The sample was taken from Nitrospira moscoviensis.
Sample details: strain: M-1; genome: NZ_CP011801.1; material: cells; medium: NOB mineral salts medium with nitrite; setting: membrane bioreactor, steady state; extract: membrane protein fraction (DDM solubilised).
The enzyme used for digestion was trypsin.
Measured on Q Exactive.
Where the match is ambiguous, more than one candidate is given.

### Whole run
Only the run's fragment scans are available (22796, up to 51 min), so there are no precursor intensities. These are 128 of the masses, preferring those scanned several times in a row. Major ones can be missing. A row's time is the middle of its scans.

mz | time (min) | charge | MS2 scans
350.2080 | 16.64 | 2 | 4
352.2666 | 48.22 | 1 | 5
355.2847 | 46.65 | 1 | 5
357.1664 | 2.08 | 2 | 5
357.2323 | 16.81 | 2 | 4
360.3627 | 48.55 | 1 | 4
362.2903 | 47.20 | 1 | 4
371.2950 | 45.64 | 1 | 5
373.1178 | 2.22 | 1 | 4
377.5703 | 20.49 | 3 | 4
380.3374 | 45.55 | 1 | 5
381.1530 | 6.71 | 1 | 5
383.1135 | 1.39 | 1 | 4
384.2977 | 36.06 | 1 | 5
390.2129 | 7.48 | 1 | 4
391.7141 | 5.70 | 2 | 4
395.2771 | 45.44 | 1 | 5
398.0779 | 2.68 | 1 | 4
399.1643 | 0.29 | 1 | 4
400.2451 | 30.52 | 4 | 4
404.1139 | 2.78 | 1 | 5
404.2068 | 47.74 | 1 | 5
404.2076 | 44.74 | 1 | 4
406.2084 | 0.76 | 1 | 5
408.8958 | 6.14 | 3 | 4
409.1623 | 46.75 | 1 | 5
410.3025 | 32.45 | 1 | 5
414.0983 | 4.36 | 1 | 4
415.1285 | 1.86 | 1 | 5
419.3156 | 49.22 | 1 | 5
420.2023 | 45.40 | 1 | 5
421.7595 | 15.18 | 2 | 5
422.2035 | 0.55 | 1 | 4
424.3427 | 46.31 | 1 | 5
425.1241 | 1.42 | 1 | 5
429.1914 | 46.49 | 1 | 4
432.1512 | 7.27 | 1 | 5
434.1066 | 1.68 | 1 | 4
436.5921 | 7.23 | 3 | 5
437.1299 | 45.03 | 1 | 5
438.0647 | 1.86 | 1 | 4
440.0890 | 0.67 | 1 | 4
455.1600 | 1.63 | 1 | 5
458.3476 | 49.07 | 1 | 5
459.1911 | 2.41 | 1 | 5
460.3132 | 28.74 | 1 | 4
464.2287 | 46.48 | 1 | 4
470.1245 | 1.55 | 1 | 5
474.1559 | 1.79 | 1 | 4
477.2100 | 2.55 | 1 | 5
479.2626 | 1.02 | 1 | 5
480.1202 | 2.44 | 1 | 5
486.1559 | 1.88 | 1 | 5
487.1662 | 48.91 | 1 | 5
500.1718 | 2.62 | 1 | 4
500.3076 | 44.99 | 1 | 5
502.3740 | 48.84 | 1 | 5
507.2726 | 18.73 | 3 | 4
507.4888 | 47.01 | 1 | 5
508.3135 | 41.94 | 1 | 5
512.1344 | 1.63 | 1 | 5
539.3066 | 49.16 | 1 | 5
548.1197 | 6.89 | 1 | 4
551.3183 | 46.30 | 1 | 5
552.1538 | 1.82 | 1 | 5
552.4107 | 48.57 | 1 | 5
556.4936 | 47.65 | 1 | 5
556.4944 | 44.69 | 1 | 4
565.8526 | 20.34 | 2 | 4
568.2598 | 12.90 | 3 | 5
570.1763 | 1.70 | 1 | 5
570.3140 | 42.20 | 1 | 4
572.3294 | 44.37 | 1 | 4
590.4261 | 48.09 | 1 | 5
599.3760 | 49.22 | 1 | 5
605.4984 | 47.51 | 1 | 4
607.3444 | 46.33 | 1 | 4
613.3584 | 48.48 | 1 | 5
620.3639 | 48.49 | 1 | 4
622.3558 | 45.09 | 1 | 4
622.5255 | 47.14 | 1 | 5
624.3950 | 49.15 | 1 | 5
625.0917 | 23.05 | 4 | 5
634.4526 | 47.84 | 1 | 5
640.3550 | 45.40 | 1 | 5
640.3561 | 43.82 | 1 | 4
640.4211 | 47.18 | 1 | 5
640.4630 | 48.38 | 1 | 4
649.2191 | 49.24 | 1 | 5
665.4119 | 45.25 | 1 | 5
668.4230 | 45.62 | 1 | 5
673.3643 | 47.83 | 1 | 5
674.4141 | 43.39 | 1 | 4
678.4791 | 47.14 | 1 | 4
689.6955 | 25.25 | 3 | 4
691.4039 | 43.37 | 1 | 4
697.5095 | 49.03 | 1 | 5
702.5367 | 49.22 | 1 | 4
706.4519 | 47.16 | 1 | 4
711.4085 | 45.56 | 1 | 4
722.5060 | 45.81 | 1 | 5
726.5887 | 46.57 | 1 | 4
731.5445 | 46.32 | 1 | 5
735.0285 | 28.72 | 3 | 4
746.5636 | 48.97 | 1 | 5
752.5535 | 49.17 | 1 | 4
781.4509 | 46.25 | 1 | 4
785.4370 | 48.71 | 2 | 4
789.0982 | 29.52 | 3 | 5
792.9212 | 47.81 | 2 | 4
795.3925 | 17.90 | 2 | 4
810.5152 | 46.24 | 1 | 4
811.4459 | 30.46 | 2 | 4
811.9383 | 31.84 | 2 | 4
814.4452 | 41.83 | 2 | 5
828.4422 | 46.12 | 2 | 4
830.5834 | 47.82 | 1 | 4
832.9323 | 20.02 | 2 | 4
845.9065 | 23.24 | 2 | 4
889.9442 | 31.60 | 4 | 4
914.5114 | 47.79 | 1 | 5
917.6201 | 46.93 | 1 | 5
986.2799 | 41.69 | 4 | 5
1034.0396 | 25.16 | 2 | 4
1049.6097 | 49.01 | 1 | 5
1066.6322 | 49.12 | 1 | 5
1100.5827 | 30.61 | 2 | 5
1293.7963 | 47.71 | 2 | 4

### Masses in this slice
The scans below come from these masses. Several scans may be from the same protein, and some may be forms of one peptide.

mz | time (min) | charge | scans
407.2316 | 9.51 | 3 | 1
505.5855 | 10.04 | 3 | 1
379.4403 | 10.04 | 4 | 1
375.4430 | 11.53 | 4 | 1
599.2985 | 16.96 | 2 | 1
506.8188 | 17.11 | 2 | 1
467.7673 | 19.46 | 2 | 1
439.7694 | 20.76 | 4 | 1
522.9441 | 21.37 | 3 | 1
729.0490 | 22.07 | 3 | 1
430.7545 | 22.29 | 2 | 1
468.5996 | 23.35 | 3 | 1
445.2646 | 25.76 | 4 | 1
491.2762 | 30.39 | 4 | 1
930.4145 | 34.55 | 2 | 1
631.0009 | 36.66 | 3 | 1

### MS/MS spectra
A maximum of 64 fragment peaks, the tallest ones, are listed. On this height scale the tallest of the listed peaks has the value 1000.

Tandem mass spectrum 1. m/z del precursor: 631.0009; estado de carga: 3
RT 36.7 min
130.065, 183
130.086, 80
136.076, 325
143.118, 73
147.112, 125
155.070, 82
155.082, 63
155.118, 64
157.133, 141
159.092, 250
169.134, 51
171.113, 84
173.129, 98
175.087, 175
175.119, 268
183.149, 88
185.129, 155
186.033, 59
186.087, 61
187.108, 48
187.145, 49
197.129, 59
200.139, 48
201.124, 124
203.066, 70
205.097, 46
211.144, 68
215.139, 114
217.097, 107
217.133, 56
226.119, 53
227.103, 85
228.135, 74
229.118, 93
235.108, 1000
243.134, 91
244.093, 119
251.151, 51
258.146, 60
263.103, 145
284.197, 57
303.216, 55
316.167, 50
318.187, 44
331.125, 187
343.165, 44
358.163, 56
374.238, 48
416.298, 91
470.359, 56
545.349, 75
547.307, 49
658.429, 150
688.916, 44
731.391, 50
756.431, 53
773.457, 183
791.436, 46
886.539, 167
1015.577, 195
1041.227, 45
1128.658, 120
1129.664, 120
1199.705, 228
Possible identities:
#1 DFSDQVALEIDLEIKR [0.99]
Assignments: y1 175.119, y2 303.216, y3 416.298, y4 545.349, y5 658.429, y6 773.457, y7 886.539, y8 1015.577, y9 1128.658, y10 1199.705, b2 263.103, y3-NH3++ 200.139, y6-NH3 756.431, a2 235.108, int(VAL) 284.197, int(SDQ) 331.125, int(DQV) 343.165, int(EID) 358.163, y9 iso1 1129.664

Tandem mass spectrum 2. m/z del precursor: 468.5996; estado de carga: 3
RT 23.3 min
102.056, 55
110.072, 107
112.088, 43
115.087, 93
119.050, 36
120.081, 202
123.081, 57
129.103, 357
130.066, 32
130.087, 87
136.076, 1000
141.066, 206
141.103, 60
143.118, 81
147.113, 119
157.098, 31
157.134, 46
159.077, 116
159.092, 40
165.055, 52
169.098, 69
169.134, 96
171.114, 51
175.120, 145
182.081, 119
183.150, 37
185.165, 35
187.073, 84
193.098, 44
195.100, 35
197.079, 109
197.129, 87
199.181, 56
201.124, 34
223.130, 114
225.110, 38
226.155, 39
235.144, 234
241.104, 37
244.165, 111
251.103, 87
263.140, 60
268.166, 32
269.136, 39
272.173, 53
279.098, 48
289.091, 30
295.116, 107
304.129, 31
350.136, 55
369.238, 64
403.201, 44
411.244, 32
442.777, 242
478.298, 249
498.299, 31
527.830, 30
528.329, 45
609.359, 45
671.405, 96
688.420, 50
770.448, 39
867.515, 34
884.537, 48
Possible identities:
#1 ADYVAPVFLRPR [0.99]
Assignments: y1 175.120, y2 272.173, y5 688.420, y7 884.537, y7++ 442.777, y8++ 478.298, y9++ 527.830, y10++ 609.359, b2 187.073, b3 350.136, y3-NH3 411.244, y5-NH3 671.405, y7-NH3 867.515, a2 159.077, int(AP-CO) 141.103, int(VA-CO) 143.118, int(AP) 169.098, int(PV-CO) 169.134, int(VA) 171.114, int(PV) 197.129, int(YV-CO) 235.144, int(DY-CO) 251.103, int(YV) 263.140, int(VAP) 268.166, int(DY) 279.098, imm R-NH3 112.088, imm F 120.081, imm Y 136.076

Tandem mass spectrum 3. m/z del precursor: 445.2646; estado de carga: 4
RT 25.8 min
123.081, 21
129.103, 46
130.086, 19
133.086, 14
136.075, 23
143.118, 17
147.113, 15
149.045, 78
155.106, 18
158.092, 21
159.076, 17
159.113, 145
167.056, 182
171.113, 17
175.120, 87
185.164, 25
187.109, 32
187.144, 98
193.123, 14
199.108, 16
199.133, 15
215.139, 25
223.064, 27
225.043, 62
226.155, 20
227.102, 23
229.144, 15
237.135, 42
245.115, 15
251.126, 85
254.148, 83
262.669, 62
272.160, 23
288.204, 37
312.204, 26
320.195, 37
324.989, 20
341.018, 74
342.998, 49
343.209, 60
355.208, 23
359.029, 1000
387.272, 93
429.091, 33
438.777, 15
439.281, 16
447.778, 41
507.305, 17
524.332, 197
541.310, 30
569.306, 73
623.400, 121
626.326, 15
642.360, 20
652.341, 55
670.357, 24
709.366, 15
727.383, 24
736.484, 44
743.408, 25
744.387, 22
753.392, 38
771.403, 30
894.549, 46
Possible identities:
#1 SVRPETTLGTLVHVLR [0.99]
Assignments: y1 175.120, y2 288.204, y3 387.272, y4 524.332, y4++ 262.669, y5 623.400, y5++ 312.204, y6 736.484, y8 894.549, y8++ 447.778, b2 187.109, b3 343.209, b5 569.306, b6 670.357, b7 771.403, y1-NH3 158.092, y4-NH3 507.305, y8-H2O++ 438.777, b6-H2O 652.341, b7-H2O 753.392, a2 159.113, a5 541.310, a6 642.360, a7 743.408, int(TLG-H2O) 254.148, int(TLG) 272.160, y8-H2O++ iso1 439.281

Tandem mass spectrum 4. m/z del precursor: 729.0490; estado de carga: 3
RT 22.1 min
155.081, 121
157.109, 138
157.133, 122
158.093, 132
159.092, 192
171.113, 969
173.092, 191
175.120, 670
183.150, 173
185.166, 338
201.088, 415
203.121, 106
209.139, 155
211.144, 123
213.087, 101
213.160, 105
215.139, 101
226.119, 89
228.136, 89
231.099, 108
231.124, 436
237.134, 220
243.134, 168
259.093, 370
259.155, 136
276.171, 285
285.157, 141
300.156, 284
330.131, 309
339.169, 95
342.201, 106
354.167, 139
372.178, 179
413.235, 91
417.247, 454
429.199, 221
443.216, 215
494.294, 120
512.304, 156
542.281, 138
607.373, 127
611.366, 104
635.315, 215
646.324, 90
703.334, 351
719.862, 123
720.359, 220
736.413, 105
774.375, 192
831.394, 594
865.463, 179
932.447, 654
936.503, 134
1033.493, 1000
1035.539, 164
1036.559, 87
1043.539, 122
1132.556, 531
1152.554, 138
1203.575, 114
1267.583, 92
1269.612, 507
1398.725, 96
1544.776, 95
Possible identities:
#1 VAEELVFKHVTTGAGNDLER [0.99]
Assignments: y1 175.120, y3 417.247, y5 646.324, y6 703.334, y7 774.375, y8 831.394, y9 932.447, y10 1033.493, y11 1132.556, y12 1269.612, y12++ 635.315, y14 1544.776, y19++ 1043.539, b2 171.113, b3 300.156, b4 429.199, b5 542.281, y1-H2O 157.109, y1-NH3 158.093, int(AE-CO) 173.092, int(LV-CO) 185.166, int(AE) 201.088, int(HV-CO) 209.139, int(LV) 213.160, int(EL-CO) 215.139, int(EE-CO) 231.099, int(HV) 237.134, int(EL) 243.134, int(EE) 259.093, int(FK) 276.171, int(AEE) 330.131, int(ELV) 342.201, int(EEL-H2O) 354.167, int(EEL) 372.178, int(AEEL) 443.216

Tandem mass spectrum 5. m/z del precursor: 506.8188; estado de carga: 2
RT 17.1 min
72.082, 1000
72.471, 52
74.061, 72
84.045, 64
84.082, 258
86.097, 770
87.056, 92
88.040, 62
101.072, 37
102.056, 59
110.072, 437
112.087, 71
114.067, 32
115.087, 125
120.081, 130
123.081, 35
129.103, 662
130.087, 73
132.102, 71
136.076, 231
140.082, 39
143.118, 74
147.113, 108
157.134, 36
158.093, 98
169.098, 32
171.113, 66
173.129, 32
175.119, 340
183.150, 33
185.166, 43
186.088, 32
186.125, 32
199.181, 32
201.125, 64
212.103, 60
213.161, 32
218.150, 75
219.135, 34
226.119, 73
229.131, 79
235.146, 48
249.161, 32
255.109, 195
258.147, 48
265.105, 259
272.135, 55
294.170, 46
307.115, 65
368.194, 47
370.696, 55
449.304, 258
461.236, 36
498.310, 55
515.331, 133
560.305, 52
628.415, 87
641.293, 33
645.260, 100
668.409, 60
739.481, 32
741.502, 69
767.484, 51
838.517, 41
Possible identities:
#1 DRLIGIVAR [0.99]
Assignments: y1 175.119, y5 515.331, y6 628.415, y7 741.502, y8++ 449.304, b2 272.135, b4 498.310, b6 668.409, b7 767.484, b8 838.517, y1-NH3 158.093, y2-NH3 229.131, b2-NH3 255.109, b3-NH3 368.194, a1 88.040, a7 739.481, int(IG-CO) 143.118, int(IG) 171.113, int(IV-CO) 185.166, int(IV) 213.161, imm V 72.082, imm L/I 86.097, imm R-NH3 112.087

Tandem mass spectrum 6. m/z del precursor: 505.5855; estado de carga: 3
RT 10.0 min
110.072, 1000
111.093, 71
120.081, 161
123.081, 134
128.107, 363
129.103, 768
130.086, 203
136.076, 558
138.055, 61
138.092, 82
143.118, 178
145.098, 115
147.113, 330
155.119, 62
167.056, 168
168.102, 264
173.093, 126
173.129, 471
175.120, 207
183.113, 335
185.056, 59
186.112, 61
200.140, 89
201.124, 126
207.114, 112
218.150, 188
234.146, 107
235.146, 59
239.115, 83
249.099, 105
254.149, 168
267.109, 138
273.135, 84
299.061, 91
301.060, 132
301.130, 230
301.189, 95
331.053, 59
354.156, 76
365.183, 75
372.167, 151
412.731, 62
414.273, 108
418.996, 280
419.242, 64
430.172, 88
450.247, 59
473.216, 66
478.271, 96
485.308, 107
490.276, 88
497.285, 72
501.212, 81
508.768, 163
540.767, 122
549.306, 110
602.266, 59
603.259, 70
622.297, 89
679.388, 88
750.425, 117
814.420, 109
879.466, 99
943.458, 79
Possible identities:
#1 VTAYHEAGHALM(ox)AK [0.99]
Assignments: y1 147.113, y2 218.150, y3 365.183, y4 478.271, y5 549.306, y8 814.420, y9 943.458, y10++ 540.767, y11++ 622.297, b2 201.124, y1-H2O 129.103, y1-NH3 130.086, y2-H2O 200.140, y3-CH4SO 301.189, y4-CH4SO 414.273, y5-CH4SO 485.308, y7-CH4SO 679.388, y8-CH4SO 750.425, y9-CH4SO 879.466, y10-CH4SO++ 508.768, b2-H2O 183.113, b3-H2O 254.149, a2 173.129, int(AYH) 372.167, int(YHE) 430.172, int(TAYH) 473.216, int(AYHE) 501.212, imm H 110.072, imm Y 136.076

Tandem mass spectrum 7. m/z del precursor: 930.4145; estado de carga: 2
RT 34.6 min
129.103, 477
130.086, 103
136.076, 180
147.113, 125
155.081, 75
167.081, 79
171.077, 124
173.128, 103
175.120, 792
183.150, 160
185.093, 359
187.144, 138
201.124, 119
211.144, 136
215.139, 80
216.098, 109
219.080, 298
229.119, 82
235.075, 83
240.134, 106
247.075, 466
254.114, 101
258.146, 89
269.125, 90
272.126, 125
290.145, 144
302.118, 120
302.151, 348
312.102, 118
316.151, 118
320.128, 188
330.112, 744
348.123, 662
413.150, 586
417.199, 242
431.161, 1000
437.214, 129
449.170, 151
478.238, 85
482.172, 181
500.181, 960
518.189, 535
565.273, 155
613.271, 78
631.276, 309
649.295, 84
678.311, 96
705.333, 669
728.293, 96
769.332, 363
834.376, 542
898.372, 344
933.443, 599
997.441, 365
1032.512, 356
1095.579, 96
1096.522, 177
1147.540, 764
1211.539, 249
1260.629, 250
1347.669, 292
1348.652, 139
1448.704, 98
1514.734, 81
Possible identities: no peptide assigned

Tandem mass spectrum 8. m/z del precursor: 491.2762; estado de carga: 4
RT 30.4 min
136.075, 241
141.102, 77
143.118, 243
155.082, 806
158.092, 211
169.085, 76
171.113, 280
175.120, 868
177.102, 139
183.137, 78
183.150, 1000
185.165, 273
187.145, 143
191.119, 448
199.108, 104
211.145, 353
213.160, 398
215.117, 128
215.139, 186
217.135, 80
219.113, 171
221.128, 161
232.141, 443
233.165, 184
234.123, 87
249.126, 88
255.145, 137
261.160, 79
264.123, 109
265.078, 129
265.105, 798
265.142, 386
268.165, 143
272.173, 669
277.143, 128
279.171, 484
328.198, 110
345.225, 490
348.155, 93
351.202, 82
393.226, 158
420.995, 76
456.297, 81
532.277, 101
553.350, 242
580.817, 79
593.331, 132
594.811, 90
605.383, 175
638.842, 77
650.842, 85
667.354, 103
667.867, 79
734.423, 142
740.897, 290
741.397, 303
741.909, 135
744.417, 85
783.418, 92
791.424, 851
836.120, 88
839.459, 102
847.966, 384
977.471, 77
Possible identities:
#1 LGPLTFGRKEEEIFLGR [0.99]
Assignments: y1 175.120, y2 232.141, y3 345.225, y5 605.383, y6 734.423, y12++ 740.897, y13++ 791.424, y14++ 847.966, b2 171.113, b3 268.165, y1-NH3 158.092, y2-NH3 215.117, y3-NH3 328.198, y14-NH3++ 839.459, a2 143.118, y12++ iso1 741.397

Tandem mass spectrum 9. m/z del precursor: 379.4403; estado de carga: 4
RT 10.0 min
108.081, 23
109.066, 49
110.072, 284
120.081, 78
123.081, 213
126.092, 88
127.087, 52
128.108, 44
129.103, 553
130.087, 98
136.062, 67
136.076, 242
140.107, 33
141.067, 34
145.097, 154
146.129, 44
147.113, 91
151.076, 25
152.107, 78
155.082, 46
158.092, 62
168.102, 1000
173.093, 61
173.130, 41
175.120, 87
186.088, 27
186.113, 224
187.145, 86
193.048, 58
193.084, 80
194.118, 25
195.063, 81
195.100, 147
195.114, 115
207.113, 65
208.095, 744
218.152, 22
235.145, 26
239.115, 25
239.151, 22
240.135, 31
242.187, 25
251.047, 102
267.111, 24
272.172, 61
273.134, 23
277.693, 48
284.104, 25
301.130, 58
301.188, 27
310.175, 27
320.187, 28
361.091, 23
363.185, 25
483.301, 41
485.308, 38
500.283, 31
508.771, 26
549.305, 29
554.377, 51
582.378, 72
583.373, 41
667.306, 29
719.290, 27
The same neutral mass as scan 6, at another charge and at about the same time. Shared peaks include that scan's y1, y2 and y5.
Possible identities:
#1 VTAYHEAGHALM(ox)AK [0.60]
Assignments: y1 147.113, y2 218.152, y5 549.305, y1-H2O 129.103, y1-NH3 130.087, y3-CH4SO 301.188, y5-CH4SO 485.308, a2 173.130, imm H 110.072, imm Y 136.076

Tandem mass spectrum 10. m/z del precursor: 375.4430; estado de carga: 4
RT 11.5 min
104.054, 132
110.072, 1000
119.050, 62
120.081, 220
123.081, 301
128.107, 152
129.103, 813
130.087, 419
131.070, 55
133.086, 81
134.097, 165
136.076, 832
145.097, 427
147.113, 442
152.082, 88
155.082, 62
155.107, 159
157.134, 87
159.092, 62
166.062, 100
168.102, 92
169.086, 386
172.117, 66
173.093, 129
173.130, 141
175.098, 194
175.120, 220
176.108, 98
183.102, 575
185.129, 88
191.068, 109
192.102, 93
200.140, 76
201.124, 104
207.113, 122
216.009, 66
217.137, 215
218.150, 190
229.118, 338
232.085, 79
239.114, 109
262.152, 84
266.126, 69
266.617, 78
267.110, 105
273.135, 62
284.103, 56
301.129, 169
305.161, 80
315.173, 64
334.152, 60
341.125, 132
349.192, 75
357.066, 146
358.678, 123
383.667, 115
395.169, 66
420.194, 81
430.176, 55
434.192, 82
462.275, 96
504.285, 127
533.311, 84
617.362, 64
Compared with scan 6, the neutral mass is about 15.99 Da lighter. Recurring here: scan 6's b2, y1 and y2. Shifted by that mass: that scan's y3 to 349.192, y4 to 462.275, y5 to 533.311.
Possible identities:
#1 VTAYHEAGHALMAK [0.90]
Assignments: y1 147.113, y2 218.150, y3 349.192, y3++ 175.098, y4 462.275, y5 533.311, b2 201.124, y1-H2O 129.103, y1-NH3 130.087, y2-H2O 200.140, a2 173.130, int(AGH) 266.126, int(HEAG) 395.169, int(YHE) 430.176, imm M 104.054, imm H 110.072, imm Y 136.076

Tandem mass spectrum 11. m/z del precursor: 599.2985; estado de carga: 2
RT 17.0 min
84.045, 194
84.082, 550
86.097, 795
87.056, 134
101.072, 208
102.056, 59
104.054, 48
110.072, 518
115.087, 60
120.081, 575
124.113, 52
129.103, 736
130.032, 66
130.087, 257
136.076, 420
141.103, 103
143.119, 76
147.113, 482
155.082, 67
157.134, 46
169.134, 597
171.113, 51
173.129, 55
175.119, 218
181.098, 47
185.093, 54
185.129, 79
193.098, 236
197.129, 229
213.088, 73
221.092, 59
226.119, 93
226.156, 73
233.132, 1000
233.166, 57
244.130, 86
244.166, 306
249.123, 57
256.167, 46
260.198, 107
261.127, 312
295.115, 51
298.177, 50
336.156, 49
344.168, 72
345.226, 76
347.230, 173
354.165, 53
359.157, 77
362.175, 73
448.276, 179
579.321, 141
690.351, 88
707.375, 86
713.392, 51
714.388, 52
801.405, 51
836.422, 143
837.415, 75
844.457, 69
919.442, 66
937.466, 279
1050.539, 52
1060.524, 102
Possible identities:
#1 M(ox)LTEQMTSLK [0.99]
Assignments: y1 147.113, y2 260.198, y3 347.230, y4 448.276, y5 579.321, y6 707.375, y7 836.422, y8 937.466, b2 261.127, b3 362.175, y1-H2O 129.103, y1-NH3 130.087, y6-NH3 690.351, b2-CH4SO 197.129, b3-CH4SO 298.177, b3-H2O 344.168, a2 233.132, int(TEQ) 359.157, imm E-H2O 84.045, imm K-NH3 84.082, imm L/I 86.097, imm Q 101.072, imm E 102.056, imm M 104.054

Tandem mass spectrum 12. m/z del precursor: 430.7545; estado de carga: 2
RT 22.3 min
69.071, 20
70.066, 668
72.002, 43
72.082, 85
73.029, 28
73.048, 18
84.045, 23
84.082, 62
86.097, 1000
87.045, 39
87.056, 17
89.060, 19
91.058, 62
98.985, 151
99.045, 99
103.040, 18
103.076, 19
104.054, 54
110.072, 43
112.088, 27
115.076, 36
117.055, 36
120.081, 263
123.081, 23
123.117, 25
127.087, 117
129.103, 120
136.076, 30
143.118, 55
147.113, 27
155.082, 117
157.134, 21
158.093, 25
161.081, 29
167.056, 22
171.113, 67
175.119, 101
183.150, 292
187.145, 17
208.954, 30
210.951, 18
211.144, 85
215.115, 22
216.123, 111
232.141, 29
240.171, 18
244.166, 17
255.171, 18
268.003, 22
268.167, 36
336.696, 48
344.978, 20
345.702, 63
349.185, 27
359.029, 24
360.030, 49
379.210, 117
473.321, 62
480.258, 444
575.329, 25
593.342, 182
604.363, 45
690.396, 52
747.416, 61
Against scan 8, the neutral mass is about 1101.58 Da lighter. The peaks in common include that scan's b2, b3, y1 and y2.
Possible identities:
#1 LGPLTFGR [0.99]
Assignments: y1 175.119, y2 232.141, y3 379.210, y4 480.258, y5 593.342, y6 690.396, y6++ 345.702, y7 747.416, b2 171.113, b3 268.167, y1-NH3 158.093, y2-NH3 215.115, y5-H2O 575.329, y6-H2O++ 336.696, a2 143.118, a3 240.171, int(GP-CO) 127.087, int(GP) 155.082, int(PL-CO) 183.150, int(PL) 211.144, imm P 70.066, imm L/I 86.097, imm R-NH3 112.088, imm F 120.081

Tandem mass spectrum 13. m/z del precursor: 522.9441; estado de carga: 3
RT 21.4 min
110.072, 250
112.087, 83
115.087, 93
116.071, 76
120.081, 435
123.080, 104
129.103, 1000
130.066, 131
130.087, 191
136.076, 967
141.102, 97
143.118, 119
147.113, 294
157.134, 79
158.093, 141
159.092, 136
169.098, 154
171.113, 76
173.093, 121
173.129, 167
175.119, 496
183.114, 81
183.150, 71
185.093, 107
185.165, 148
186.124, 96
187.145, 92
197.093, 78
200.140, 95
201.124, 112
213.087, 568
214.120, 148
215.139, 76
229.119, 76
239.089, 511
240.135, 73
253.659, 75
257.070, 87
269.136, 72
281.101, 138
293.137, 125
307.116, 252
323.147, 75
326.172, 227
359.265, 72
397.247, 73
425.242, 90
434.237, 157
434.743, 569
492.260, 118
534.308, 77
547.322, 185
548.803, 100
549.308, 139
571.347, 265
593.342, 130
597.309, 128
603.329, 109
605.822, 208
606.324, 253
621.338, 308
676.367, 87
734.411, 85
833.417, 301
Possible identities:
#1 IRTYSPDYPDLVK [0.99]
Assignments: y1 147.113, y3 359.265, y5 571.347, y6 734.411, b3++ 186.124, b4 534.308, b5 621.338, b7 833.417, y1-H2O 129.103, y1-NH3 130.087, b5-H2O 603.329, a5 593.342, int(PDL) 326.172, int(PDLV) 425.242, imm R-NH3 112.087, imm Y 136.076

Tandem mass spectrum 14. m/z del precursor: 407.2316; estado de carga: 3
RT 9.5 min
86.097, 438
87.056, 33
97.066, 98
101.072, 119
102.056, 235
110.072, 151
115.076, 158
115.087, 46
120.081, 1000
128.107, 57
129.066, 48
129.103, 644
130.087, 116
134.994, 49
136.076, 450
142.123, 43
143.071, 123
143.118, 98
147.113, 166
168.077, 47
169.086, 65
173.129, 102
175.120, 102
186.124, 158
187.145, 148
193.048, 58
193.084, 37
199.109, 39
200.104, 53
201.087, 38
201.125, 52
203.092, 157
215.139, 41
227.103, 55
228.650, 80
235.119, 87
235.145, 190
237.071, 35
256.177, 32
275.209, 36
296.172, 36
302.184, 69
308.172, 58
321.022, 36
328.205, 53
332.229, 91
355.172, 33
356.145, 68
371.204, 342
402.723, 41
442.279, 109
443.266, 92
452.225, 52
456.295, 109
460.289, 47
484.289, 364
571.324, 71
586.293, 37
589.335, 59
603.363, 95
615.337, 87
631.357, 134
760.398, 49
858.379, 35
Possible identities:
#1 VRDLFEQGKK [0.99]
Assignments: y1 147.113, y2 275.209, y3 332.229, y4 460.289, y5 589.335, b2 256.177, b3 371.204, b4 484.289, b5 631.357, b6 760.398, y1-H2O 129.103, y1-NH3 130.087, y4-H2O 442.279, y4-NH3 443.266, y5-H2O 571.324, a4 456.295, a5 603.363, imm L/I 86.097, imm Q 101.072, imm E 102.056, imm F 120.081

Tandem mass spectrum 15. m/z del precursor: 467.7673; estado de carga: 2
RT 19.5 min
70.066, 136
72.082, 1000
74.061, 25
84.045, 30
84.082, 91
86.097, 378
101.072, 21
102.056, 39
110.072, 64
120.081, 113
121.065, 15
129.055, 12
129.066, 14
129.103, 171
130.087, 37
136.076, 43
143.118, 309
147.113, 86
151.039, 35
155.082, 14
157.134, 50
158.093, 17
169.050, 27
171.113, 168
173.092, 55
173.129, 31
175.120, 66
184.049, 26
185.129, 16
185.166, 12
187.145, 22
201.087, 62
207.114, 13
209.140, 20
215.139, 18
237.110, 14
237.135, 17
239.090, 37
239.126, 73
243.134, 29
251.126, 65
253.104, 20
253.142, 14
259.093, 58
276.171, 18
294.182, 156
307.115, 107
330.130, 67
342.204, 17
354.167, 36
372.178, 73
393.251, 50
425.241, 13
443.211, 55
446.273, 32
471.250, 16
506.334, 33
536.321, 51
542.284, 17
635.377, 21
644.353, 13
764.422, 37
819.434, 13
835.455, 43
Possible identities:
#1 VAEELVFK [0.99]
Assignments: y1 147.113, y2 294.182, y3 393.251, y4 506.334, y5 635.377, y6 764.422, y7 835.455, b2 171.113, b5 542.284, y1-H2O 129.103, y1-NH3 130.087, y2-H2O 276.171, a2 143.118, int(AE-CO) 173.092, int(AE) 201.087, int(EL-CO) 215.139, int(EL) 243.134, int(EE) 259.093, int(AEE) 330.130, int(ELV) 342.204, int(EEL-H2O) 354.167, int(EEL) 372.178, int(AEEL) 443.211, imm V 72.082, imm E-H2O 84.045, imm K-NH3 84.082, imm L/I 86.097, imm E 102.056, imm F 120.081

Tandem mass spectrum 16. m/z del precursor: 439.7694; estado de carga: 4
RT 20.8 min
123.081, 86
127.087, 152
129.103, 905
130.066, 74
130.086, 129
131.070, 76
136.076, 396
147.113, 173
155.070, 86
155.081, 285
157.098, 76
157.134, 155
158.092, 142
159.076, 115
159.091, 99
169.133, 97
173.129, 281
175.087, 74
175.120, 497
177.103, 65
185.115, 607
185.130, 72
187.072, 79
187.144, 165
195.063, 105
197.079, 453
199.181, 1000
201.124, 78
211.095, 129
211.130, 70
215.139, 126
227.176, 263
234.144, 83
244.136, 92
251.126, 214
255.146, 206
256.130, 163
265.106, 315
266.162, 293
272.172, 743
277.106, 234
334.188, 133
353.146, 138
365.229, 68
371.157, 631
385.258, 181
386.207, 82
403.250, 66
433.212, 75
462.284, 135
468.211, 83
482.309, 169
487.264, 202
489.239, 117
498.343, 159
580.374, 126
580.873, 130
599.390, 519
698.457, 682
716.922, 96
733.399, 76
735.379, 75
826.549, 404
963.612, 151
Possible identities:
#1 LLPGTDPVHKVTIIPR [0.99]
Assignments: y1 175.120, y2 272.172, y3 385.258, y4 498.343, y5 599.390, y6 698.457, y7 826.549, y8 963.612, y8++ 482.309, y10++ 580.374, y13++ 716.922, b2 227.176, y1-NH3 158.092, y2-NH3 255.146, a2 199.181, int(PGT) 256.130, int(PVH) 334.188, int(VHK) 365.229, int(PGTD) 371.157, int(PVHK) 462.284, int(PGTDP) 468.211, y10++ iso1 580.873

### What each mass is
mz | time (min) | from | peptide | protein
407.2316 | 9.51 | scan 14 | VRDLFEQGKK | ftsH
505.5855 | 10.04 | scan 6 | VTAYHEAGHALM(ox)AK | ftsH
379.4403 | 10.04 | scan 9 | VTAYHEAGHALM(ox)AK (uncertain) | ftsH, if the peptide is right
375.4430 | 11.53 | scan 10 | VTAYHEAGHALMAK | ftsH
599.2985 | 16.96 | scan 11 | M(ox)LTEQMTSLK | ftsH
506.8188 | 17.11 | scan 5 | DRLIGIVAR | CBS domain-containing protein (A0A0K2GH30)
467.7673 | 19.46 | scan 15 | VAEELVFK | ftsH
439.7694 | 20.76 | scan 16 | LLPGTDPVHKVTIIPR | ftsH
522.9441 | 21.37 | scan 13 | IRTYSPDYPDLVK | ftsH
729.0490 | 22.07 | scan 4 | VAEELVFKHVTTGAGNDLER | ftsH
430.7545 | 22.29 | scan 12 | LGPLTFGR | ftsH
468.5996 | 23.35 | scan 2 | ADYVAPVFLRPR | Glycosyl transferase, family 2 (A0A0K2GHC9)
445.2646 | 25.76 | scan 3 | SVRPETTLGTLVHVLR | CBS domain-containing protein (A0A0K2GH30)
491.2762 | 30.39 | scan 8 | LGPLTFGRKEEEIFLGR | ftsH
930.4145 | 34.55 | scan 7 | no label | -
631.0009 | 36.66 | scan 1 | DFSDQVALEIDLEIKR | ftsH

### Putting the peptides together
- Scans 1, 4, 6, 8, 10, 11, 12, 13, 14, 15 and 16: 10 peptides of ATP-dependent zinc metalloprotease FtsH (ftsH, A0A0K2GB75). These scans cover residues 70-82, 235-244, 412-441, 476-495, 513-529, 536-551 and 563-572 of its 603 residues. Scan 9 may belong here too.
- Scans 3 and 5: 2 peptides of CBS domain-containing protein (NITMOv2_3859, A0A0K2GH30). These scans cover residues 94-109 and 123-131 of its 147 residues.